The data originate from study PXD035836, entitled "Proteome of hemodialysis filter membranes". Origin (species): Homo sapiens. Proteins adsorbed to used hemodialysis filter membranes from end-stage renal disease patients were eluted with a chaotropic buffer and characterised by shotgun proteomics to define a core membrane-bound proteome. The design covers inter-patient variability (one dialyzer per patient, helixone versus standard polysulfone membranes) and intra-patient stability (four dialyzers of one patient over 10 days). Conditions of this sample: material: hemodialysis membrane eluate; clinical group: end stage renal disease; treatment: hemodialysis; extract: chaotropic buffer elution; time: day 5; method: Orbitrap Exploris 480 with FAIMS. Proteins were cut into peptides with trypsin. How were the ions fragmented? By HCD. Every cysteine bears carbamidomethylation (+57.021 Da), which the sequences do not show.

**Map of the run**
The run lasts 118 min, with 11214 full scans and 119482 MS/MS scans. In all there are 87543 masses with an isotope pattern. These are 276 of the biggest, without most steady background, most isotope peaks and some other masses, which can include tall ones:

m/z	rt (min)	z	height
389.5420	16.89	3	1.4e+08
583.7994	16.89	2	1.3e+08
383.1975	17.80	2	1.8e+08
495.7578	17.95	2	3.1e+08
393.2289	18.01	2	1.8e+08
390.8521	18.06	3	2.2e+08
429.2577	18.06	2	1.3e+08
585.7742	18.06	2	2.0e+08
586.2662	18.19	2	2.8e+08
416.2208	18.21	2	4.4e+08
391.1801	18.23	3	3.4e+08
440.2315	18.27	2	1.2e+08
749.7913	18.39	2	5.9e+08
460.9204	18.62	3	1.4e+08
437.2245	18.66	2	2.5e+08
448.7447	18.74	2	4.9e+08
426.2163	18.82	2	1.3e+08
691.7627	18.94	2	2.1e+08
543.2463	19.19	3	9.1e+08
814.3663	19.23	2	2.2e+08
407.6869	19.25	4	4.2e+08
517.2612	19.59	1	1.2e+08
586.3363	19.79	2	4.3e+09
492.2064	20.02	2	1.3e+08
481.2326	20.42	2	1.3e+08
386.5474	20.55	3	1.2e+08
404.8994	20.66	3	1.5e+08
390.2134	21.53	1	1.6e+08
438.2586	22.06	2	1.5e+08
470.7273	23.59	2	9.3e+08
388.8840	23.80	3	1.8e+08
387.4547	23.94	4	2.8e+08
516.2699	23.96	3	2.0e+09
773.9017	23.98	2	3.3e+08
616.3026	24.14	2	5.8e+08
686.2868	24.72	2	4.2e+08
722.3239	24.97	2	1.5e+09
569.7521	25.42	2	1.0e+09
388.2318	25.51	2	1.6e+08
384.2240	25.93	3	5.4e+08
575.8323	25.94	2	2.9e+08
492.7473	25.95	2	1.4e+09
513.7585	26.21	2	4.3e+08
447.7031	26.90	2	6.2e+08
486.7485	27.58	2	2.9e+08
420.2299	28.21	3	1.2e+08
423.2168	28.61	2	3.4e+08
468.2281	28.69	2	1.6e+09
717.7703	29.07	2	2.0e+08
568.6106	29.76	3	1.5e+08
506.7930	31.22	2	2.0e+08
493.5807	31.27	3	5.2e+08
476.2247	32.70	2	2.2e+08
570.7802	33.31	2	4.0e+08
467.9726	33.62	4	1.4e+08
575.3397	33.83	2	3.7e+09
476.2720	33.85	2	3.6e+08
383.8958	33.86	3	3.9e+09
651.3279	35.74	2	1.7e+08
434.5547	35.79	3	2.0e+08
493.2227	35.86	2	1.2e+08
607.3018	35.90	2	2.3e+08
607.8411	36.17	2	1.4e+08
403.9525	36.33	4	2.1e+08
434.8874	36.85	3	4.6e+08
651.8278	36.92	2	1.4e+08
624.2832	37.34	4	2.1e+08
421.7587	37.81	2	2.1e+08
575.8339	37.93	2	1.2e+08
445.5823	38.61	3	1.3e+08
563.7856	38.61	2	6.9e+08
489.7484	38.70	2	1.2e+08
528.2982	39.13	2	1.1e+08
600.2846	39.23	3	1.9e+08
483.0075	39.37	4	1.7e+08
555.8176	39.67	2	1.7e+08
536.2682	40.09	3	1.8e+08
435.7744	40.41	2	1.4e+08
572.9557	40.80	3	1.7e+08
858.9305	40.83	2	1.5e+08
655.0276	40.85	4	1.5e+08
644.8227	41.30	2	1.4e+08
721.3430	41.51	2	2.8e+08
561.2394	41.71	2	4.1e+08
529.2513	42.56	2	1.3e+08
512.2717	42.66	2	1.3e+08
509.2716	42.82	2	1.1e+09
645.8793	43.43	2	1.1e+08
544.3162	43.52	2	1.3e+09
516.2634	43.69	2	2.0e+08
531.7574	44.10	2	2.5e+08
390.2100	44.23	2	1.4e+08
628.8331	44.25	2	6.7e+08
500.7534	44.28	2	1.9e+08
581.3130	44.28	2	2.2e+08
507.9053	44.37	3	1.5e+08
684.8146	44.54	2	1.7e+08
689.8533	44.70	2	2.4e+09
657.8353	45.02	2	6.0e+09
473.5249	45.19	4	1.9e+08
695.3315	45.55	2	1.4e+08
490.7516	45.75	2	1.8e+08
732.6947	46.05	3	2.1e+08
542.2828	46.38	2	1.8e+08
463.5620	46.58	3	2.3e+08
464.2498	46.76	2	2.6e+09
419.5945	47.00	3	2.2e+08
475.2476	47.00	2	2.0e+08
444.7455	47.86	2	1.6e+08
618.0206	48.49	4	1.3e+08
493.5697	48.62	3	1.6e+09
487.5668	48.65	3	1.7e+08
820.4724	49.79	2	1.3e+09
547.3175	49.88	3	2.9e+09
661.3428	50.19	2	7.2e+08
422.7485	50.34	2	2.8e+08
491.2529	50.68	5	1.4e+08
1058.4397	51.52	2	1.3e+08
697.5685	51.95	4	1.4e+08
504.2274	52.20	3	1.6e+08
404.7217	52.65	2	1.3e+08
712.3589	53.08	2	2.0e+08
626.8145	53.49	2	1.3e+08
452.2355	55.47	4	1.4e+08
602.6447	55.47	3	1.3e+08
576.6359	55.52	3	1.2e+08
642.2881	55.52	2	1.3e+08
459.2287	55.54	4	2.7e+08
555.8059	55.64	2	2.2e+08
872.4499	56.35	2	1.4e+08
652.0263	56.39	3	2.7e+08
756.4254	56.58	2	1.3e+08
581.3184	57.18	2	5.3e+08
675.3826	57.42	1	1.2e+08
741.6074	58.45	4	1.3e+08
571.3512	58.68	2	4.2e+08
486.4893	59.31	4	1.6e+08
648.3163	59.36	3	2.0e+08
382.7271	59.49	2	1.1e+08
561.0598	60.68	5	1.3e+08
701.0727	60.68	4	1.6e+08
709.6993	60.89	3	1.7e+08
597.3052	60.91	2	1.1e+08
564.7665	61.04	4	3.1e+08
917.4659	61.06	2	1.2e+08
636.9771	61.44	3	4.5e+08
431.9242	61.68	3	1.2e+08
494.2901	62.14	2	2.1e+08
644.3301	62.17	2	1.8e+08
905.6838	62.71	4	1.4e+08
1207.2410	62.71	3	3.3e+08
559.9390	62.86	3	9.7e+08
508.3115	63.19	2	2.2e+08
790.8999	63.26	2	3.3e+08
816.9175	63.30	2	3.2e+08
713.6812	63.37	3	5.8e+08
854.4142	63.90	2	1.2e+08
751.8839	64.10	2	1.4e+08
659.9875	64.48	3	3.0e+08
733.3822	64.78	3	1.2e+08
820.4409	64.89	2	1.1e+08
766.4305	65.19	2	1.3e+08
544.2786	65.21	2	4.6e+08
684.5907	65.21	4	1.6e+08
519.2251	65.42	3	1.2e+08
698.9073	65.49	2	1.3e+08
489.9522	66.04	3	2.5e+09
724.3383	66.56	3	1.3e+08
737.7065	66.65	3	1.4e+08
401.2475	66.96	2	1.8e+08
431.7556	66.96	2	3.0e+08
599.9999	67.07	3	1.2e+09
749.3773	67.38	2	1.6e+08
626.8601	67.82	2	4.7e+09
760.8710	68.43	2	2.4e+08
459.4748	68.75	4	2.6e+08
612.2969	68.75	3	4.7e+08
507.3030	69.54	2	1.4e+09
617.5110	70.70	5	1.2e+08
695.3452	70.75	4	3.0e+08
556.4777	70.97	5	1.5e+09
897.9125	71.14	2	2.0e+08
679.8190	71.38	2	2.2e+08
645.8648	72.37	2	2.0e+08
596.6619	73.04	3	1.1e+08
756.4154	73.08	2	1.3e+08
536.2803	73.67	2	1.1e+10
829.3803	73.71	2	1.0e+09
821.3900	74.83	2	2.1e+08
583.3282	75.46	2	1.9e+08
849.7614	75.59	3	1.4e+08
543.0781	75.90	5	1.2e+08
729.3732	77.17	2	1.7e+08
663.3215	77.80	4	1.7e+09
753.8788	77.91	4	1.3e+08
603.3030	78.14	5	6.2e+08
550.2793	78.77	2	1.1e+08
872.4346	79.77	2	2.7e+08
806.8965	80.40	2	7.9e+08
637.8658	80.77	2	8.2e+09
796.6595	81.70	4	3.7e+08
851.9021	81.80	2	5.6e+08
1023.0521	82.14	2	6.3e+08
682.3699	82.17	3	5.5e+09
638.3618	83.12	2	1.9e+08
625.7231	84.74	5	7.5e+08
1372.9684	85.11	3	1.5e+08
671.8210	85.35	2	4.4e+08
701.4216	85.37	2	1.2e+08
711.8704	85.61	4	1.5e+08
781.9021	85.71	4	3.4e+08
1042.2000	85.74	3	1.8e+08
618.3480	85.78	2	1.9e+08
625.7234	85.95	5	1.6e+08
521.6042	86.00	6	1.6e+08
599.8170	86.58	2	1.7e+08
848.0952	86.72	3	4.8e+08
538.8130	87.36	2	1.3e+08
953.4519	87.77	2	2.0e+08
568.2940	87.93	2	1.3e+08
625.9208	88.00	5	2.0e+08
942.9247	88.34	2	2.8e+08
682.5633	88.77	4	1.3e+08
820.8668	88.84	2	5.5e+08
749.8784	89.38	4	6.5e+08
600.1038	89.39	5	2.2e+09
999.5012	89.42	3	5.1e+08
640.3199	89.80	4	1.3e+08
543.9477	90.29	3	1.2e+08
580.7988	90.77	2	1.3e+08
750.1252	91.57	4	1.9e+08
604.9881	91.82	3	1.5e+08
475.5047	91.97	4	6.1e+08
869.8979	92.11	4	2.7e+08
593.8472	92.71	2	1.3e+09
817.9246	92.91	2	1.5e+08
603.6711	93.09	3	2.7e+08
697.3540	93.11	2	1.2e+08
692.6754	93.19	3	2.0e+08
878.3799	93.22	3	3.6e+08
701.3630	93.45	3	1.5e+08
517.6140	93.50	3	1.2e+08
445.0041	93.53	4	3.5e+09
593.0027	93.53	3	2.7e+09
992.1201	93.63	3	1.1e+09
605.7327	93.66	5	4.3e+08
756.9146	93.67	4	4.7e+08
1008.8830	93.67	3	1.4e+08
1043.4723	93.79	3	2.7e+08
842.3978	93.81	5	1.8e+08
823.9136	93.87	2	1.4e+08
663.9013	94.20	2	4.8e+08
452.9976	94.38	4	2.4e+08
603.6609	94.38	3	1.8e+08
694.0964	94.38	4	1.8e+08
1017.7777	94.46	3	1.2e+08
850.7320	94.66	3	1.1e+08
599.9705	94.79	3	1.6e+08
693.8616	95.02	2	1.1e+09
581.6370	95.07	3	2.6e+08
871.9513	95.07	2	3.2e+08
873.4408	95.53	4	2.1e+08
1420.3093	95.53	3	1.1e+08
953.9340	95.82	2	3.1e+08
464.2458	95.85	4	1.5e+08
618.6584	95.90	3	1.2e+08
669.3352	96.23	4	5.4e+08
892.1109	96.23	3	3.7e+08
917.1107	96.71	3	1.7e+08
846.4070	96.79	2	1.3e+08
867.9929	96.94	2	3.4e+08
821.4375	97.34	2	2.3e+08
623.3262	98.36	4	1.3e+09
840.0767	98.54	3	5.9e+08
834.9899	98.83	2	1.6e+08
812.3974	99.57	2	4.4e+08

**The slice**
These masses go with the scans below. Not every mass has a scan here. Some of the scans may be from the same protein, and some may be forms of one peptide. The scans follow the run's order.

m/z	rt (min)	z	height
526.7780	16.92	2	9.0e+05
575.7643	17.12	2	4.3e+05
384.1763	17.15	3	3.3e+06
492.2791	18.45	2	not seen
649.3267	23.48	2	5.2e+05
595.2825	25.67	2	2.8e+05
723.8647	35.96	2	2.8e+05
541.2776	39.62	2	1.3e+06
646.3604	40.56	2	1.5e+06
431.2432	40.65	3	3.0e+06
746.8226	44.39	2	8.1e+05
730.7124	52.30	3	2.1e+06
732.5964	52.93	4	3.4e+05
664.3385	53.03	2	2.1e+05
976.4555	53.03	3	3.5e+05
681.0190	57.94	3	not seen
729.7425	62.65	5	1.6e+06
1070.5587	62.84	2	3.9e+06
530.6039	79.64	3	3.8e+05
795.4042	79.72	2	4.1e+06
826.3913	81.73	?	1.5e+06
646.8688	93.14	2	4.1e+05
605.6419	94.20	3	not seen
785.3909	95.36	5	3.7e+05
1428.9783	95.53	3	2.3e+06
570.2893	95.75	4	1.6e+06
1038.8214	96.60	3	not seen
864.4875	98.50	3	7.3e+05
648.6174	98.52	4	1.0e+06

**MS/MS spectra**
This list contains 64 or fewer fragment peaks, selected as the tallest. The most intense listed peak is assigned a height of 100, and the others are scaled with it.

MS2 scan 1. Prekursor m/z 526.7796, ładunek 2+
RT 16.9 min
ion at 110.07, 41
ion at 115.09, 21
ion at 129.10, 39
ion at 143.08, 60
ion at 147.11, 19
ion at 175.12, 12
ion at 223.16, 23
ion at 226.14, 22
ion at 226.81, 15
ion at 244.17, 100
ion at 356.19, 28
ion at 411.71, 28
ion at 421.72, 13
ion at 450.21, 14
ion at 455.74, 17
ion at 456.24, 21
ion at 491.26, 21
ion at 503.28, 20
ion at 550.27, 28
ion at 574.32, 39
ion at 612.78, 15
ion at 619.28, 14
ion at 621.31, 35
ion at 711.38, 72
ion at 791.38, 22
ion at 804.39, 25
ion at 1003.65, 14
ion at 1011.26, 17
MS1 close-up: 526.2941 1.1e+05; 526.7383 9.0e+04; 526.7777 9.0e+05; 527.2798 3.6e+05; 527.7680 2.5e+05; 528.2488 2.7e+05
Assigned peaks:
mz,ion
147.11,y1 +K
244.17,y2 +P
503.28,y5 +AST
574.32,y6 +A
711.38,y7 +H
356.19,y7²⁺
455.74,y9²⁺ +AQ
491.26,y10²⁺ +A
143.08,b2 +AA
550.27,b6
621.31,b7 +A
129.10,y1-H2O
411.71,y8-NH3²⁺
791.38,b9-H2O
115.09,a2
110.07,immonium H
Best candidate: AAAQHAASTPK
Match confidence: secure
From: Talin-1 (TLN1, Q9Y490)

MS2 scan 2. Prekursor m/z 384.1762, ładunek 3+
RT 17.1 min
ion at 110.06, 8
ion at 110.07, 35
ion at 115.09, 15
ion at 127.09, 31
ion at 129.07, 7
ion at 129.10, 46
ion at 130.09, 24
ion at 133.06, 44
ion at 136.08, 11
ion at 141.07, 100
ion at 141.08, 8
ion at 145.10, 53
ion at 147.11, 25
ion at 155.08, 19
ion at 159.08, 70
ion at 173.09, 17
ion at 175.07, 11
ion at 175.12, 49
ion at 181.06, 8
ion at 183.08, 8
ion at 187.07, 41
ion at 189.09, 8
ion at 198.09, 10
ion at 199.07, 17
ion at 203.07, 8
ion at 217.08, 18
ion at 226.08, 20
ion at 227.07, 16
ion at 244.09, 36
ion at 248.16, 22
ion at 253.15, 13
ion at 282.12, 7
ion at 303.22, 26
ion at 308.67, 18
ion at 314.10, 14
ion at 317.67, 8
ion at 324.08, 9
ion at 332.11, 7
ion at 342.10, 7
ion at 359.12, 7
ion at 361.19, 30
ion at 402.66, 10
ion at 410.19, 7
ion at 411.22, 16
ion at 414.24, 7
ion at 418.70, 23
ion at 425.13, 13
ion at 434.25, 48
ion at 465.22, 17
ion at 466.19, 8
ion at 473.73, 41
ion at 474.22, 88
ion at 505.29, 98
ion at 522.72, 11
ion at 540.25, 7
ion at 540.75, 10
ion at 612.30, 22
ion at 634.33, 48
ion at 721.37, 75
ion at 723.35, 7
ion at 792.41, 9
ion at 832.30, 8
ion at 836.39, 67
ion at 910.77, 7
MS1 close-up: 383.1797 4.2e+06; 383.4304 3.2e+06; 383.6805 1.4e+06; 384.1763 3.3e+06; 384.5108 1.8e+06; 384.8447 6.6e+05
Assigned peaks:
mz,ion
175.12,y1 +R
303.22,y2 +K
434.25,y3 +M
505.29,y4 +A
253.15,y4²⁺
634.33,y5 +E
317.67,y5²⁺
721.37,y6 +S
361.19,y6²⁺
836.39,y7 +D
418.70,y7²⁺
540.25,y9²⁺ +DQ
187.07,b2 +AD
308.67,y5-H2O²⁺
410.19,y7-NH3²⁺
473.73,y8-H2O²⁺
474.22,y8-NH3²⁺
159.08,a2
175.07,internal DS-CO
189.09,internal SE-CO
199.07,internal SE-H2O
203.07,internal DS
217.08,internal SE
244.09,internal DQ
314.10,internal DSE-H2O
332.11,internal DSE
359.12,internal DQD
Best candidate: ADQDSEAMKR
Match confidence: secure
From: Talin-1 (TLN1, Q9Y490)

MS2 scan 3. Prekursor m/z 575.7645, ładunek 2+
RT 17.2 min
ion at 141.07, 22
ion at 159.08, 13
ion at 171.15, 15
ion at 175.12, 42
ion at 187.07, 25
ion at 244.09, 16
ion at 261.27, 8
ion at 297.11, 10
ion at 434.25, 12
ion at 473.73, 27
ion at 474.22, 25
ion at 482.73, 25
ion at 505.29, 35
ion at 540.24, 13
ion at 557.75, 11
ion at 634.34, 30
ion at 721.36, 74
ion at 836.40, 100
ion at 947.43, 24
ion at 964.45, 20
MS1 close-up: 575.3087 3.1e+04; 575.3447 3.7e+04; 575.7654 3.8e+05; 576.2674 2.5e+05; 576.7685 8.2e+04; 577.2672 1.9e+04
The same neutral mass as scan 2, in a different charge state and at about the same time. The peaks in common include scan 2's b2, y1, y3, y4, y5, y6, y7 and y9²⁺.
Assigned peaks:
mz,ion
175.12,y1 +R
434.25,y3 +MK
505.29,y4 +A
634.34,y5 +E
721.36,y6 +S
836.40,y7 +D
964.45,y8 +Q
482.73,y8²⁺
540.24,y9²⁺ +D
187.07,b2 +AD
947.43,y8-NH3
473.73,y8-H2O²⁺
474.22,y8-NH3²⁺
159.08,a2
244.09,internal DQ
Best candidate: ADQDSEAMKR
Match confidence: secure
From: Talin-1 (TLN1, Q9Y490)

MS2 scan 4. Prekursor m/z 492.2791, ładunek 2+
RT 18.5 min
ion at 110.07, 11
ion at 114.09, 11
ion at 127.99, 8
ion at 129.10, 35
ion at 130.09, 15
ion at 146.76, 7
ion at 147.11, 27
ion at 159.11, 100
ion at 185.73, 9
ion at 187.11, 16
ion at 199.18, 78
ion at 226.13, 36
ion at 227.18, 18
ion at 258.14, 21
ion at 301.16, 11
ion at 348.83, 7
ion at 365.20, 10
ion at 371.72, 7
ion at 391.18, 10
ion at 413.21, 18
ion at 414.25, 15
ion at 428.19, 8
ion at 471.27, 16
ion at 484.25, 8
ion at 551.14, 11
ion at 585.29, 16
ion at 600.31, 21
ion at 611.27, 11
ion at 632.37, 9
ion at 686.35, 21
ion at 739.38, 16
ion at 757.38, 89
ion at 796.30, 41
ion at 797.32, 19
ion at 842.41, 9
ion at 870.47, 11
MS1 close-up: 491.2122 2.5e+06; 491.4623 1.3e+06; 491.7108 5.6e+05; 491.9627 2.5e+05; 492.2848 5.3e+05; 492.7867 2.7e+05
Assigned peaks:
mz,ion
147.11,y1 +K
413.21,y3 +HE
484.25,y4 +A
585.29,y5 +T
686.35,y6 +T
757.38,y7 +A
870.47,y8 +I
227.18,b2 +LI
129.10,y1-H2O
130.09,y1-NH3
258.14,y2-H2O
739.38,y7-H2O
199.18,a2
110.07,immonium H
Best candidate: LIATTAHEK
Match confidence: secure
From: Tyrosine-protein kinase SYK (SYK, P43405)
Further peaks fit a co-eluting peptide: RGSIGENQIKDEK [z=3] - b3 301.16, y3 391.18, b5 471.27, b6 600.31, b8 842.41

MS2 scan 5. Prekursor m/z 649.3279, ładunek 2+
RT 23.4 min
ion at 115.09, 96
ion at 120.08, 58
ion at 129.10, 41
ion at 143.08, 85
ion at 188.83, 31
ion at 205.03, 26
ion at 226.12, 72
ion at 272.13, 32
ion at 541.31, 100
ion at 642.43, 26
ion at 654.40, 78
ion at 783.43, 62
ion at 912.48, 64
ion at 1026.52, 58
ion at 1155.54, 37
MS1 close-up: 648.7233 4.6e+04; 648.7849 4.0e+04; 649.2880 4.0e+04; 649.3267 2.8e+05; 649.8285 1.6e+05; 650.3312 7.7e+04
Assigned peaks:
mz,ion
541.31,y5
654.40,y6 +I
783.43,y7 +E
912.48,y8 +E
1026.52,y9 +N
143.08,b2 +AA
272.13,b3 +E
129.10,y1-H2O
115.09,a2
Best candidate: AAENEEIGSHIK
Match confidence: secure
From: Talin-1 (TLN1, Q9Y490)

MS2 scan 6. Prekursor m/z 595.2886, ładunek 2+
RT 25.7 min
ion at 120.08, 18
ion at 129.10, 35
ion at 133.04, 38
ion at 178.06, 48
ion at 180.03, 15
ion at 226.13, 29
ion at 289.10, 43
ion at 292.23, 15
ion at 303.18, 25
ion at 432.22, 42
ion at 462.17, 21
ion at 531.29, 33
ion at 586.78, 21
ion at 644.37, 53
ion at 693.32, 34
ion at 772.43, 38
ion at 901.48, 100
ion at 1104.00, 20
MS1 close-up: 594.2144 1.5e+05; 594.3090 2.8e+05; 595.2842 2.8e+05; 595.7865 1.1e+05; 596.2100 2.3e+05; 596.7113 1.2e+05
Assigned peaks:
mz,ion
303.18,y3 +AGR
432.22,y4 +E
531.29,y5 +V
644.37,y6 +L
772.43,y7 +Q
901.48,y8 +E
289.10,b2 +CQ
133.04,a1
586.78,precursor-NH3²⁺
Best candidate: CQEQLVEAGR
Match confidence: secure
From: Talin-1 (TLN1, Q9Y490)

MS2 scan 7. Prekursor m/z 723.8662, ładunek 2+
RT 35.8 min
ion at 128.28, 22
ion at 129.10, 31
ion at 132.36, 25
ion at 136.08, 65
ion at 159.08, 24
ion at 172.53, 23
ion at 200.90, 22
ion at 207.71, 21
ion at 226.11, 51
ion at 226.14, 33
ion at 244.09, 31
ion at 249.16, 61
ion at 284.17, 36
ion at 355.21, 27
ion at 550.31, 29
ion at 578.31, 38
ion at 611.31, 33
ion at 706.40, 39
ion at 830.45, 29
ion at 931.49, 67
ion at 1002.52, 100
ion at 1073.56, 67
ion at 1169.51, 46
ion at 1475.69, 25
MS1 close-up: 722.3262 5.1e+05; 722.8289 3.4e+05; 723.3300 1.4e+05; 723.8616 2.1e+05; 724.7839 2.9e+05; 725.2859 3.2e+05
Assigned peaks:
mz,ion
931.49,y8
1002.52,y9 +A
1073.56,y10 +A
159.08,b2 +SA
Best candidate: SASQAATEDGQLLR
Match confidence: probable
From: Talin-1 (TLN1, Q9Y490)

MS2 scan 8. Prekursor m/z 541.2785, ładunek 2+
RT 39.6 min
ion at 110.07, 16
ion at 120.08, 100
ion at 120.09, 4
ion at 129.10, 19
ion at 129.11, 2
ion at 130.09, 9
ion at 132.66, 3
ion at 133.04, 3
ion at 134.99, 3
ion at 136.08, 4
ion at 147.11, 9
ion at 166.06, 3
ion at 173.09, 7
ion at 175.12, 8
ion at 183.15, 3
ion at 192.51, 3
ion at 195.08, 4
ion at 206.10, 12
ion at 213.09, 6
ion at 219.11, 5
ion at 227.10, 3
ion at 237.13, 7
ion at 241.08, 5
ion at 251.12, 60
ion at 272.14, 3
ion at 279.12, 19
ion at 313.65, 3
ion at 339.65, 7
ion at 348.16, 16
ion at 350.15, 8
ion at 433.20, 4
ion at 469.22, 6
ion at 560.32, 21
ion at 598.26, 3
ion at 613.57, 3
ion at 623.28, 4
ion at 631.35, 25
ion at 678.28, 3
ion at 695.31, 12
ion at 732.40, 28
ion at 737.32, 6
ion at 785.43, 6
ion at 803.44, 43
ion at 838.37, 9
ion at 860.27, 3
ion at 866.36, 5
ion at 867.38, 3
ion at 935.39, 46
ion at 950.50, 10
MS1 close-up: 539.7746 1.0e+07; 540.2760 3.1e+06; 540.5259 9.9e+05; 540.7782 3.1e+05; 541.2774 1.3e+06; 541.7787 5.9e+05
Assigned peaks:
mz,ion
175.12,y1 +R
560.32,y5
631.35,y6 +A
732.40,y7 +T
803.44,y8 +A
950.50,y9 +F
279.12,b2 +MF
350.15,b3 +A
272.14,y2-NH3
785.43,y8-H2O
433.20,b4-H2O
251.12,a2
173.09,internal AT
219.11,internal FA
120.08,immonium F
129.11,immonium R
Best candidate: MFATAGTLNR
Match confidence: secure
From: Talin-1 (TLN1, Q9Y490)

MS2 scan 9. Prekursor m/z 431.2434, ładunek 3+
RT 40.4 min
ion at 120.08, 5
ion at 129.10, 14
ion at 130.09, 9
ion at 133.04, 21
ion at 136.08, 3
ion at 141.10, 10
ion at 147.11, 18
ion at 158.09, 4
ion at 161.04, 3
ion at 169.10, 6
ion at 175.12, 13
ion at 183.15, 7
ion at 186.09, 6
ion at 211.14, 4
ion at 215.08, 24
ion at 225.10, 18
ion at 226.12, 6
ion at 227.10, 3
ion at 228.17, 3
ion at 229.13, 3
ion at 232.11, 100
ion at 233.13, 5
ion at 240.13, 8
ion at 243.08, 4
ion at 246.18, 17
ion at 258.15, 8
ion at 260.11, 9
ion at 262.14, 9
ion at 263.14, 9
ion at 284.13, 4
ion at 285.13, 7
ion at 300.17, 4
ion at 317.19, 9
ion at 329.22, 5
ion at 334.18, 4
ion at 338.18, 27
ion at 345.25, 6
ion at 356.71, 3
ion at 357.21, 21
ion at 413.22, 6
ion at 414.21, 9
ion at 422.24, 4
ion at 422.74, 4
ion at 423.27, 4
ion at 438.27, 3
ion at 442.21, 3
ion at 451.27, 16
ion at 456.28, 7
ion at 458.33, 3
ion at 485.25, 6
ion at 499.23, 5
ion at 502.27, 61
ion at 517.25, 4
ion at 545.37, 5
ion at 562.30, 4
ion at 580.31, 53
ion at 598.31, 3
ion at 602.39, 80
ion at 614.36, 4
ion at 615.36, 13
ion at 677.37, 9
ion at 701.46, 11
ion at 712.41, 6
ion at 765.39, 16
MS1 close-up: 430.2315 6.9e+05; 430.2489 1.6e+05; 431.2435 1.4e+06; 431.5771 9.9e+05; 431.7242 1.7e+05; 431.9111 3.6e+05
Assigned peaks:
mz,ion
175.12,y1 +R
317.19,y3 +AA
502.27,y5 +AN
615.36,y6 +L
712.41,y7 +P
356.71,y7²⁺
225.10,b2 +SH
338.18,b3 +L
451.27,b4 +I
580.31,b5 +E
677.37,b6 +P
158.09,y1-NH3
229.13,y2-NH3
300.17,y3-NH3
413.22,y4-H2O
414.21,y4-NH3
485.25,y5-NH3
562.30,b5-H2O
422.24,b8-H2O²⁺
423.27,a4
422.74,b8-H2O²⁺+i
Best candidate: SHLIEPLANAAR
Match confidence: secure
From: Talin-1 (TLN1, Q9Y490)

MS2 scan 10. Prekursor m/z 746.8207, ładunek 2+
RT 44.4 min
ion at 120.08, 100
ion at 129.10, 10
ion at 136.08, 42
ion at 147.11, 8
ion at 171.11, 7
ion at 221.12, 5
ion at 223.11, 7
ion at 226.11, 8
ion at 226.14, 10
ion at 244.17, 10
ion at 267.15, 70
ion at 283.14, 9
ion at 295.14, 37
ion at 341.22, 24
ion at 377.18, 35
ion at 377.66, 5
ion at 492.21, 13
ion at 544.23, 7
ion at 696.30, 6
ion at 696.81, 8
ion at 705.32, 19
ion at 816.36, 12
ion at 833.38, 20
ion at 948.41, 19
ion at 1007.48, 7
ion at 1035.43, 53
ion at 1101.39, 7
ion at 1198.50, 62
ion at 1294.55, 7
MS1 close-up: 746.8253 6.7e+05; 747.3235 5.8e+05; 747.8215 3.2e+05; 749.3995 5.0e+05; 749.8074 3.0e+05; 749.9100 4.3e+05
Assigned peaks:
mz,ion
377.18,y3 +SRD
492.21,y4 +D
705.32,y6 +NV
833.38,y7 +Q
948.41,y8 +D
1035.43,y9 +S
1198.50,y10 +Y
295.14,b2 +FF
816.36,y7-NH3
267.15,a2
120.08,immonium F
136.08,immonium Y
Best candidate: FFYSDQNVDSRD
Match confidence: secure
From: Talin-1 (TLN1, Q9Y490) (or a close relative)

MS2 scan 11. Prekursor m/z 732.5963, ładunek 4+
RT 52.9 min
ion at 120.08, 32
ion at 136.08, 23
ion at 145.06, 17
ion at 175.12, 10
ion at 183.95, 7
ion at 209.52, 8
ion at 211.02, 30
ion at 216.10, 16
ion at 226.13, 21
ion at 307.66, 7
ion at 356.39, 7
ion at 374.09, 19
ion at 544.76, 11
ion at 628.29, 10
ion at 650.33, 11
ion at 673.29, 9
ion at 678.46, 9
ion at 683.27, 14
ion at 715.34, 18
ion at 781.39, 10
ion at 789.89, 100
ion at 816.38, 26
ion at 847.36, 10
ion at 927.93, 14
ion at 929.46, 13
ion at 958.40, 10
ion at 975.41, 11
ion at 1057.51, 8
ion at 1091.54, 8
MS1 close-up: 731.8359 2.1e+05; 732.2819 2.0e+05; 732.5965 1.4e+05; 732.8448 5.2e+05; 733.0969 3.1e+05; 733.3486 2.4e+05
Assigned peaks:
mz,ion
175.12,y1 +R
628.29,y5
715.34,y6 +S
816.38,y7 +T
929.46,y8 +I
1057.51,y9 +Q
789.89,y14²⁺
145.06,b2 +SG
216.10,b3 +A
847.36,b9
975.41,b10 +Q
781.39,y14-NH3²⁺
683.27,b8-NH3
958.40,b10-NH3
120.08,immonium F
Best candidate: SGASGPENFQVGSMPPAQQQITSGQMHR
Match confidence: probable
From: Talin-1 (TLN1, Q9Y490)

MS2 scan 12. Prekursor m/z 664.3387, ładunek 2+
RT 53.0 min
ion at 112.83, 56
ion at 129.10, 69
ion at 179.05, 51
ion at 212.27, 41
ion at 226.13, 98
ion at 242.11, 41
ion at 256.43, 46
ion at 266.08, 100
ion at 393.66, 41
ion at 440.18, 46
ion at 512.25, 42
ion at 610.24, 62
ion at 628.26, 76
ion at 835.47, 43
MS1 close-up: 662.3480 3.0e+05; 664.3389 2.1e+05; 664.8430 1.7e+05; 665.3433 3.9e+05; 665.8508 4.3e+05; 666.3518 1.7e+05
Assigned peaks:
mz,ion
179.05,y1 +C
266.08,y2 +S
512.25,b6
835.47,b9 +PLL
Best candidate: ASAGPQPLLVQSC
Match confidence: probable
From: Talin-1 (TLN1, Q9Y490)

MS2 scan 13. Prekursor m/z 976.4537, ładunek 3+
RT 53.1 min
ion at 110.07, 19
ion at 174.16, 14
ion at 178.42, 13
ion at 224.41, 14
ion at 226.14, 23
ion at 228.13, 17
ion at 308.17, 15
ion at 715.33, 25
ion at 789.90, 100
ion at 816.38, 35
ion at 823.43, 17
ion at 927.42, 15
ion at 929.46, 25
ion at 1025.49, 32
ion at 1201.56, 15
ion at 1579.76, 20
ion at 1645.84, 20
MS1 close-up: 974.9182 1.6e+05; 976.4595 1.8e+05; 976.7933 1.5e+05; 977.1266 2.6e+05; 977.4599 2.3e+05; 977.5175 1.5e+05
The same neutral mass as scan 11, in a different charge state and at about the same time. The peaks in common include that scan's y6, y7, y8 and y14²⁺.
Assigned peaks:
mz,ion
715.33,y6
816.38,y7 +T
929.46,y8 +I
789.90,y14²⁺
228.13,internal QV
110.07,immonium H
Best candidate: SGASGPENFQVGSMPPAQQQITSGQMHR
Match confidence: uncertain
From: Talin-1 (TLN1, Q9Y490), if the peptide is right

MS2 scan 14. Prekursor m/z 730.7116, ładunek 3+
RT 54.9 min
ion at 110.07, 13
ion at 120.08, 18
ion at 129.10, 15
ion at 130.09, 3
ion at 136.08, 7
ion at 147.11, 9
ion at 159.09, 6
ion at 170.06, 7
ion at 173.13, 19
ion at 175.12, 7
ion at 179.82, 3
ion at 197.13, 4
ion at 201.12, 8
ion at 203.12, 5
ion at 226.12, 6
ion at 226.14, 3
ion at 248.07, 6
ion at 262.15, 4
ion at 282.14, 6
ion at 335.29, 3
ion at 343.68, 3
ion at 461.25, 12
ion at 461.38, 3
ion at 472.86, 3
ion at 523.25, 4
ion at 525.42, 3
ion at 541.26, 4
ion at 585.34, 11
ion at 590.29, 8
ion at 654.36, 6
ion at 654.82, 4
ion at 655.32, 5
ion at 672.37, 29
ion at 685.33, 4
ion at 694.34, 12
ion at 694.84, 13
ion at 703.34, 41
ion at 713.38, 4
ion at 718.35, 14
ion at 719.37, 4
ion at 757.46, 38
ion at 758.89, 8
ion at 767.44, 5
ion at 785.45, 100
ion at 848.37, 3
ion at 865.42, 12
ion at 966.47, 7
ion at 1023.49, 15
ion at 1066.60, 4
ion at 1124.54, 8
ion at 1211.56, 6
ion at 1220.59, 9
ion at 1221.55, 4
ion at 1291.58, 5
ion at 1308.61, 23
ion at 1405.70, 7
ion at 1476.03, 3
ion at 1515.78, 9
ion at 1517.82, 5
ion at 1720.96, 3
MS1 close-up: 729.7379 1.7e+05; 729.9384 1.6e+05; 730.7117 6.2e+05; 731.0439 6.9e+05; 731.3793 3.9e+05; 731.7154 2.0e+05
Assigned peaks:
mz,ion
175.12,y1 +R
262.15,y2 +S
461.25,y4 +AQ
590.29,y5 +E
718.35,y6 +Q
865.42,y7 +F
966.47,y8 +T
1023.49,y9 +G
1124.54,y10 +T
1211.56,y11 +S
1308.61,y12 +P
654.82,y12²⁺
1405.70,y13 +P
703.34,y13²⁺
585.34,b5
672.37,b6 +S
785.45,b7 +L
1066.60,b10 +PPS
1291.58,y12-NH3
694.34,y13-H2O²⁺
654.36,b6-H2O
767.44,b7-H2O
757.46,a7
173.13,internal LS-CO
201.12,internal LS
282.14,internal PPS
541.26,internal PPSTGT
120.08,immonium F
655.32,y12²⁺+i
694.84,y13-H2O²⁺+i
Best candidate: RLLSDSLPPSTGTFQEAQSR
Match confidence: secure
From: Talin-1 (TLN1, Q9Y490)

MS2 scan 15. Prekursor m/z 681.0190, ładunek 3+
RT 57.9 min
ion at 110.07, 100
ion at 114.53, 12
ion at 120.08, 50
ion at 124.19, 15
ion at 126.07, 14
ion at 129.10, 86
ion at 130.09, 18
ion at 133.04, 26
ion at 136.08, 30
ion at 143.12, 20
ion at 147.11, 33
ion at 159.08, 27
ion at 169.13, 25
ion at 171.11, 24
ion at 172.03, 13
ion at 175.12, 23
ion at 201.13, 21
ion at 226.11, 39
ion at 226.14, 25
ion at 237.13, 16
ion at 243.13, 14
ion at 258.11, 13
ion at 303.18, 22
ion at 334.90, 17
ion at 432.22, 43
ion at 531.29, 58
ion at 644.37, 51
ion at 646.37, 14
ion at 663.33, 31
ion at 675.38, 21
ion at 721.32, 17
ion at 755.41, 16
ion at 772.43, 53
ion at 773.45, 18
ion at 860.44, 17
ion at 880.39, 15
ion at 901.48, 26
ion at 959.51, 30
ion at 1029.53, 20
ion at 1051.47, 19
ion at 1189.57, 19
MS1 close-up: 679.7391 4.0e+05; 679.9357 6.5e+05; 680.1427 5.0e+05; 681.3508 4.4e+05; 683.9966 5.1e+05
Compared with scan 6, this peptide measures about 851.47 Da heavier. The peaks in common include that scan's y3, y4, y5, y6, y7 and y8.
Assigned peaks:
mz,ion
175.12,y1 +R
303.18,y3 +AG
432.22,y4 +E
531.29,y5 +V
644.37,y6 +L
772.43,y7 +Q
901.48,y8 +E
1029.53,y9 +Q
1189.57,y10 +C
171.11,b2 +VA
755.41,y7-NH3
143.12,a2
258.11,internal EAG
133.04,immonium C(cam)
Best candidate: VAPTISSPVCQEQLVEAGR
Match confidence: secure
From: Talin-1 (TLN1, Q9Y490)

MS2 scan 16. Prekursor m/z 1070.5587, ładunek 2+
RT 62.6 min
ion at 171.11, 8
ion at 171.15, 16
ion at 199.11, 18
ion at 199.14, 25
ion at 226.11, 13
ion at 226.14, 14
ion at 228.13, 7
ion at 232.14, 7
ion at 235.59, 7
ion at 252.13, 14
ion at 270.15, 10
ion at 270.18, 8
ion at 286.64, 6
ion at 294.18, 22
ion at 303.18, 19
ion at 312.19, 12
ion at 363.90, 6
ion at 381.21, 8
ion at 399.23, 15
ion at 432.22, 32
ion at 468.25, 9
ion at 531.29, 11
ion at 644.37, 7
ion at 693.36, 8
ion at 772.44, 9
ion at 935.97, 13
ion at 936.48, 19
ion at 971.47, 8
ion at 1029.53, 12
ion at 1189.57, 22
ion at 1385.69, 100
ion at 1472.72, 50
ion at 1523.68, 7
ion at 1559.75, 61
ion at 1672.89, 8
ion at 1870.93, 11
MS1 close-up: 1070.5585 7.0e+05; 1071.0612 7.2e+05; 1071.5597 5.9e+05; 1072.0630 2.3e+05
Against scan 15, this peptide measures about 99.07 Da heavier. The peaks in common include that scan's y3, y4, y5, y6, y7, y9 and y10. Shifted by that mass: scan 15's b2 to 270.18 (b3 here).
Assigned peaks:
mz,ion
232.14,y2 +GR
303.18,y3 +A
432.22,y4 +E
531.29,y5 +V
644.37,y6 +L
772.44,y7 +Q
1029.53,y9 +QE
1189.57,y10 +C
1385.69,y12 +PV
1472.72,y13 +S
1559.75,y14 +S
1870.93,y17 +PTI
935.97,y17²⁺
199.14,b2 +VV
270.18,b3 +A
171.15,a2
171.11,internal VA
199.11,internal PT
252.13,internal APT-H2O
270.15,internal APT
294.18,internal PTI-H2O
312.19,internal PTI
936.48,y17²⁺+i
Best candidate: VVAPTISSPVCQEQLVEAGR
Match confidence: secure
From: Talin-1 (TLN1, Q9Y490)

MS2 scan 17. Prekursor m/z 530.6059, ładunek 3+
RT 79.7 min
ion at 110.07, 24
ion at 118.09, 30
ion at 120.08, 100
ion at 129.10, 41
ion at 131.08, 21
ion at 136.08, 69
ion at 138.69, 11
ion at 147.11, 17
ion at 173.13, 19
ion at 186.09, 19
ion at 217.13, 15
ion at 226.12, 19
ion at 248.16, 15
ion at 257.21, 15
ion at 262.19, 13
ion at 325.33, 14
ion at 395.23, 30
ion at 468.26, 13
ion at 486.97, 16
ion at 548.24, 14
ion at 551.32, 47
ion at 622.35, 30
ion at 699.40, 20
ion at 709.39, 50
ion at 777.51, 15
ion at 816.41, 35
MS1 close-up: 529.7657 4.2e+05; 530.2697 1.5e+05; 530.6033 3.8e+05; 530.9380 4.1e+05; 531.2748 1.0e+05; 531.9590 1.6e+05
Assigned peaks:
mz,ion
147.11,y1 +K
248.16,y2 +T
395.23,y3 +F
551.32,y5 +GV
622.35,y6 +A
709.39,y7 +S
186.09,b2 +AN
548.24,b5 +NTF
129.10,y1-H2O
120.08,immonium F
136.08,immonium Y
Best candidate: ANNTFYGLSAGVFTK
Match confidence: secure
From: Aldehyde dehydrogenase 1A1 (ALDH1A1, P00352)

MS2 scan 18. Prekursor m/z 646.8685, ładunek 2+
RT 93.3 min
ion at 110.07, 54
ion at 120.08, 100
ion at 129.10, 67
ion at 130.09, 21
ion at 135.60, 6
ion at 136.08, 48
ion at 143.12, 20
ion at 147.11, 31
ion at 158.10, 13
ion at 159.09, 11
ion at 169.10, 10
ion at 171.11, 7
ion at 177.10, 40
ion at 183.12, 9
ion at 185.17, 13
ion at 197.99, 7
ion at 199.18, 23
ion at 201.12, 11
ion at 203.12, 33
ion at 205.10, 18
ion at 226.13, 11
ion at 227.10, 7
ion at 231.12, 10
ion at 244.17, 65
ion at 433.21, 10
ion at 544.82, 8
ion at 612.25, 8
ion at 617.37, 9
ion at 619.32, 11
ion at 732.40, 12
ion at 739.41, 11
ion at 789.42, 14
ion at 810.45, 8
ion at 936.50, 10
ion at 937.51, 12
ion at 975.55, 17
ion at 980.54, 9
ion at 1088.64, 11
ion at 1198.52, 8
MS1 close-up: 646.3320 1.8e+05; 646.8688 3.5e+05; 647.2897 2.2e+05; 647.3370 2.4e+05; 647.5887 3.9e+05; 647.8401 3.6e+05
Assigned peaks:
mz,ion
147.11,y1 +K
244.17,y2 +P
975.55,y8
1088.64,y9 +L
544.82,y9²⁺
205.10,b2 +GF
433.21,b4 +LD
789.42,b7 +LKD
936.50,b8 +F
129.10,y1-H2O
130.09,y1-NH3
177.10,a2
120.08,immonium F
Best candidate: GFLDLKDFLPK
Match confidence: secure
From: Talin-1 (TLN1, Q9Y490)

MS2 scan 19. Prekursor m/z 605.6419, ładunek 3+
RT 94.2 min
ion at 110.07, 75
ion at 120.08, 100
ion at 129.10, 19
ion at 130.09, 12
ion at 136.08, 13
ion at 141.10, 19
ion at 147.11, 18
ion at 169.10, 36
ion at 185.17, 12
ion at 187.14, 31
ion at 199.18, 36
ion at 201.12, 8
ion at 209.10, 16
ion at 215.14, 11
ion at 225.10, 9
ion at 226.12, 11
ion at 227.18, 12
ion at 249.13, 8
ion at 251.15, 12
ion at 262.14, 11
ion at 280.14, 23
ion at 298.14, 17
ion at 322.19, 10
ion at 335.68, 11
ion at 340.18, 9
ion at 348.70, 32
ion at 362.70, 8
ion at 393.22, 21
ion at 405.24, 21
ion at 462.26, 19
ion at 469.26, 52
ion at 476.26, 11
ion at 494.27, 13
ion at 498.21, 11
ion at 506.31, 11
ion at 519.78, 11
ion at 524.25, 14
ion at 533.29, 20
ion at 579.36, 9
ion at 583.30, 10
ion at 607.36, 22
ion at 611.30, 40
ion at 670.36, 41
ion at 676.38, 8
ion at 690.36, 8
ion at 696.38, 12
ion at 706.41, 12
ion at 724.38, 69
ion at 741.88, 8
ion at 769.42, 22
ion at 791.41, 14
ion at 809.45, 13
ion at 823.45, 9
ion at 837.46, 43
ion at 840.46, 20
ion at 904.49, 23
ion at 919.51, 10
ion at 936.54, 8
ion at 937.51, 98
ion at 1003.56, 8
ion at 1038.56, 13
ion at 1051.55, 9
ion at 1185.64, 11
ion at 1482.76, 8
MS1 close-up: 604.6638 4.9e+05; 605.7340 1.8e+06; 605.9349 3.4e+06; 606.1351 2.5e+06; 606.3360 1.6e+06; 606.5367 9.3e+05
Assigned peaks:
mz,ion
147.11,y1 +K
611.30,y5
724.38,y6 +I
362.70,y6²⁺
823.45,y7 +V
130.09,y1-NH3
120.08,immonium F
Best candidate: MVFQENSRVIVM(diox)TTK
Match confidence: outside chance
From: Tyrosine-protein phosphatase non-receptor type 11 (PTPN11, Q06124), if the peptide is right

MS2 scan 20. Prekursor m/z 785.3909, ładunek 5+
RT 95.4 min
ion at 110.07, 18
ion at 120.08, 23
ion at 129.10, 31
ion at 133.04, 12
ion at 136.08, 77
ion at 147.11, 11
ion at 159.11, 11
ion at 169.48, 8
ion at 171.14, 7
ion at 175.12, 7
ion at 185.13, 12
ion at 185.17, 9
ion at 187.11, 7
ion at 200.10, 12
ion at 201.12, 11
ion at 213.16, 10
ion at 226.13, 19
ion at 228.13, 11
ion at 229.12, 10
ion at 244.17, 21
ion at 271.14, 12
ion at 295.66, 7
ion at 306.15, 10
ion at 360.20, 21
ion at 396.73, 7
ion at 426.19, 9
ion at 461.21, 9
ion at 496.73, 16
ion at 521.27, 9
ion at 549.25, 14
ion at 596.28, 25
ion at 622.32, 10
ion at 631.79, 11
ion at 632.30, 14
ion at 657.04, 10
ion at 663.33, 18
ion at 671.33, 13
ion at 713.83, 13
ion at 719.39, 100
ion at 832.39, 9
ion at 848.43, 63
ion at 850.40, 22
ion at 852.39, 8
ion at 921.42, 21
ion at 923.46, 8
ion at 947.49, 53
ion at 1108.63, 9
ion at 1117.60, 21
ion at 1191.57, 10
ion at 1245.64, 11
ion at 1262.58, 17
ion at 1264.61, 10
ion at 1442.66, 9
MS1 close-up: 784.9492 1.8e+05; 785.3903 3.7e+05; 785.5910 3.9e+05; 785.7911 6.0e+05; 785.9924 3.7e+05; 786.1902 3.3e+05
Assigned peaks:
mz,ion
175.12,y1 +R
719.39,y6
360.20,y6²⁺
848.43,y7 +E
947.49,y8 +V
1117.60,y10 +GL
185.13,b2 +AL
549.25,b5 +CGF
921.42,b9
1262.58,b13
632.30,b6-H2O
185.17,internal LV-CO
200.10,internal AQ
201.12,internal VE-CO
213.16,internal LV
229.12,internal VE
271.14,internal AAQ
306.15,internal GFT
120.08,immonium F
133.04,immonium C(cam)
136.08,immonium Y
Best candidate: ALCGFTEAAAQAAYLVGVSDPNSQAGQQGLVEPTQFAR
Match confidence: probable
From: Talin-1 (TLN1, Q9Y490)

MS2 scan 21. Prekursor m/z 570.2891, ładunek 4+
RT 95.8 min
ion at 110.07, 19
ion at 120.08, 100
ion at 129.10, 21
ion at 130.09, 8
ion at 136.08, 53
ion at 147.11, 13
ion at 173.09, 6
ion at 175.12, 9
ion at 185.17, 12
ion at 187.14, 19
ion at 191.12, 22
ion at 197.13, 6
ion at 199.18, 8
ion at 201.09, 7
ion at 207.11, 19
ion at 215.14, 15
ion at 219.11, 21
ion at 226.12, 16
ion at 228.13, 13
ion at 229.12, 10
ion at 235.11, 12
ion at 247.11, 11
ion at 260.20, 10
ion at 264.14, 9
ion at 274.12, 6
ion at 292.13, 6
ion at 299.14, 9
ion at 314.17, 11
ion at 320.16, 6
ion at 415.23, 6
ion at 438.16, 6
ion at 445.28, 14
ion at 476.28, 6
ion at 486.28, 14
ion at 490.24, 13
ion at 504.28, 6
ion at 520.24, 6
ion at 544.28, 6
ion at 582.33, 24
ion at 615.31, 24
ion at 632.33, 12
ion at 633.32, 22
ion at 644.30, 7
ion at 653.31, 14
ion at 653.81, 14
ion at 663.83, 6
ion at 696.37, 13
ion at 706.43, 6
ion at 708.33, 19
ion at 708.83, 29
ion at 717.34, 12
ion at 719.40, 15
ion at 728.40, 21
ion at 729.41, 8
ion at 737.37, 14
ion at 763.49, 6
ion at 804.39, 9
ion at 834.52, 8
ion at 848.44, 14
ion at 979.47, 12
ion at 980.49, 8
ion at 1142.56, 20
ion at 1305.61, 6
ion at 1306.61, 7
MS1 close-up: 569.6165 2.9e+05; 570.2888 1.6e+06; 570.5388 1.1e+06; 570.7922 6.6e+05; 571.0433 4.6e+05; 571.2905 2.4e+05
Assigned peaks:
mz,ion
147.11,y1 +K
260.20,y2 +L
445.28,y4 +GQ
582.33,y5 +H
719.40,y6 +H
848.44,y7 +E
979.47,y8 +M
490.24,y8²⁺
1142.56,y9 +Y
1305.61,y10 +Y
653.31,y10²⁺
717.34,y11²⁺ +Q
219.11,b2 +FA
320.16,b3 +T
504.28,b5 +LA
633.32,b6 +E
129.10,y1-H2O
130.09,y1-NH3
644.30,y10-H2O²⁺
708.33,y11-H2O²⁺
708.83,y11-NH3²⁺
415.23,b4-H2O
486.28,b5-H2O
615.31,b6-H2O
728.40,b7-H2O
191.12,a2
173.09,internal AT
187.14,internal TL-CO
197.13,internal TL-H2O
201.09,internal AE
215.14,internal TL
228.13,internal VQ
264.14,internal QY-CO
292.13,internal QY
314.17,internal LAE
110.07,immonium H
120.08,immonium F
136.08,immonium Y
653.81,y10²⁺+i
1306.61,y10+i
Best candidate: FATLAELVQYYMEHHGQLK
Match confidence: secure
From: Tyrosine-protein phosphatase non-receptor type 11 (PTPN11, Q06124)

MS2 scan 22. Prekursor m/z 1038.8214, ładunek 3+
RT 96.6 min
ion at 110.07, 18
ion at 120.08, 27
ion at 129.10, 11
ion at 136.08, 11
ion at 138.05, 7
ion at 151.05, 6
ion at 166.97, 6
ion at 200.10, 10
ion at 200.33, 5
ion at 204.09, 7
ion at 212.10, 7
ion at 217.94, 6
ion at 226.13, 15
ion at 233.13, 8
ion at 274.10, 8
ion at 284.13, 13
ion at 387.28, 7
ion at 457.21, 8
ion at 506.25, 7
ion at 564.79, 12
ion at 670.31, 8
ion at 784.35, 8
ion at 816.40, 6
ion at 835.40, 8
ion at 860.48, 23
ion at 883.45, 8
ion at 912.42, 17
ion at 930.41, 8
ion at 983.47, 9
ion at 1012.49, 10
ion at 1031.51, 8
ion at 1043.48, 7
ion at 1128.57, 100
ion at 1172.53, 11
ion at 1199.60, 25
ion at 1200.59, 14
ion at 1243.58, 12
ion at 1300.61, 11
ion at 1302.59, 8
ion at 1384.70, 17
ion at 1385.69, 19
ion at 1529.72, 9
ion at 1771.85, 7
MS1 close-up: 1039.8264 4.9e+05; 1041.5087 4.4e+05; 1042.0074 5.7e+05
Assigned peaks:
mz,ion
1031.51,y9
1128.57,y10 +P
564.79,y10²⁺
1199.60,y11 +A
1384.70,y13 +GQ
930.41,b8
1043.48,b9 +L
1172.53,b10 +E
1243.58,b11 +A
1300.61,b12 +G
200.10,internal QA
120.08,immonium F
Best candidate: FGQDFSTFLEAGVEMAGQAPSQEDRAQVV
Match confidence: probable
From: Talin-1 (TLN1, Q9Y490)

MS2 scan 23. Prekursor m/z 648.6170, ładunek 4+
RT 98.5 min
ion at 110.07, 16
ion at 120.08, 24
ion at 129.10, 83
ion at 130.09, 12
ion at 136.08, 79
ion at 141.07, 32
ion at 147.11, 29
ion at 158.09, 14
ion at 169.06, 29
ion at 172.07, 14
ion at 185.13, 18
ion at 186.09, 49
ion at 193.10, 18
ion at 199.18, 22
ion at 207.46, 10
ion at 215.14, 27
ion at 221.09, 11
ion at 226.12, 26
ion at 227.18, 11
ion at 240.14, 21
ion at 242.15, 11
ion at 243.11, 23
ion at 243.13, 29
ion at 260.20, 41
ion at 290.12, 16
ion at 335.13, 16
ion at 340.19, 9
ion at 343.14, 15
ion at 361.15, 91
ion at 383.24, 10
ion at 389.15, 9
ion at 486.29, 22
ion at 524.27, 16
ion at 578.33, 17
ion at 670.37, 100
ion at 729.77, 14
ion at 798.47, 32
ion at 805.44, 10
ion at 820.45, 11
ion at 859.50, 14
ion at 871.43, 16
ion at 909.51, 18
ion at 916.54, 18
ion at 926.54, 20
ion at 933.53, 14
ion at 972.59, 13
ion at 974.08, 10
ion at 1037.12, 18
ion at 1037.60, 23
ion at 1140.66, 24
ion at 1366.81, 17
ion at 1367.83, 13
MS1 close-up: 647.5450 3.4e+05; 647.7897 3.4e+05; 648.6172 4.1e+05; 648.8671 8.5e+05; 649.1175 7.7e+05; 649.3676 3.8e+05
Assigned peaks:
mz,ion
147.11,y1 +K
260.20,y2 +L
486.29,y4 +PE
670.37,y6 +PS
798.47,y7 +K
926.54,y8 +Q
1140.66,y10 +TL
1366.81,y12 +LL
859.50,y15²⁺ +DHV
972.59,y17²⁺ +LL
1037.12,y18²⁺ +E
186.09,b2 +AN
243.11,b3 +G
129.10,y1-H2O
130.09,y1-NH3
909.51,y8-NH3
169.06,b2-NH3
389.15,b4-NH3
158.09,a2
172.07,internal NG
193.10,internal GY-CO
199.18,internal LL-CO
215.14,internal LT
221.09,internal GY
227.18,internal LL
242.15,internal LQ
243.13,internal LE
335.13,internal NGY
340.19,internal PEL
110.07,immonium H
136.08,immonium Y
Best candidate: ANGYLELLDHVLLTLQKPSPELK
Match confidence: secure
From: Talin-1 (TLN1, Q9Y490)

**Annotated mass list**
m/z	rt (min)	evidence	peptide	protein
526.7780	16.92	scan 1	AAAQHAASTPK	TLN1
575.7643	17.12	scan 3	ADQDSEAMKR	TLN1
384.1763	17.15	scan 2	ADQDSEAMKR	TLN1
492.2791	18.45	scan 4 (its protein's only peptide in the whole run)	LIATTAHEK	SYK (rests on one peptide)
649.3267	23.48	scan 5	AAENEEIGSHIK	TLN1
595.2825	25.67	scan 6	CQEQLVEAGR	TLN1
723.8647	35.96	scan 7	SASQAATEDGQLLR	TLN1
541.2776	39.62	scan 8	MFATAGTLNR	TLN1
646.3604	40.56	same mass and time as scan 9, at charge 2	SHLIEPLANAAR	TLN1
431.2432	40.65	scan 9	SHLIEPLANAAR	TLN1
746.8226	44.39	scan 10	FFYSDQNVDSRD	TLN1 (or a close relative)
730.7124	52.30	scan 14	RLLSDSLPPSTGTFQEAQSR	TLN1
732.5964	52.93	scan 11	SGASGPENFQVGSMPPAQQQITSGQMHR	TLN1
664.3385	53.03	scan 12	ASAGPQPLLVQSC	TLN1
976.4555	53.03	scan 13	SGASGPENFQVGSMPPAQQQITSGQMHR (uncertain)	TLN1, if the peptide is right
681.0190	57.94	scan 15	VAPTISSPVCQEQLVEAGR	TLN1
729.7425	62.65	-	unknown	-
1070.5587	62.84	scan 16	VVAPTISSPVCQEQLVEAGR	TLN1
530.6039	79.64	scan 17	ANNTFYGLSAGVFTK	ALDH1A1
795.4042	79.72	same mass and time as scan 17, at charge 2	ANNTFYGLSAGVFTK	ALDH1A1
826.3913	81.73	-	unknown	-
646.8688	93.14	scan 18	GFLDLKDFLPK	TLN1
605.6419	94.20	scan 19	MVFQENSRVIVM(diox)TTK (only a guess)	PTPN11, if the peptide is right
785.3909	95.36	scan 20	ALCGFTEAAAQAAYLVGVSDPNSQAGQQGLVEPTQFAR	TLN1
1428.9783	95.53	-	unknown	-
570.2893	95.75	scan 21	FATLAELVQYYMEHHGQLK	PTPN11
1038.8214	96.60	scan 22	FGQDFSTFLEAGVEMAGQAPSQEDRAQVV	TLN1
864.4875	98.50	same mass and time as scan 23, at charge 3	ANGYLELLDHVLLTLQKPSPELK	TLN1
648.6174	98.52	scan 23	ANGYLELLDHVLLTLQKPSPELK	TLN1

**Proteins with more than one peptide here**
- Scans 1, 2, 3, 5, 6, 7, 8, 9, 10, 11, 12, 14, 15, 16, 18, 20, 22 and 23: 17 peptides of Talin-1 (TLN1, Q9Y490). These scans cover residues 197-208, 258-268, 455-482, 722-741, 752-765, 933-956, 1222-1241, 1274-1302, 1432-1469, 1710-1721, 1906-1917, 1997-2006, 2244-2266 and 2446-2455 of its 2541 residues. 1 of the peptides could also come from a close relative. Scan 13 may belong here too.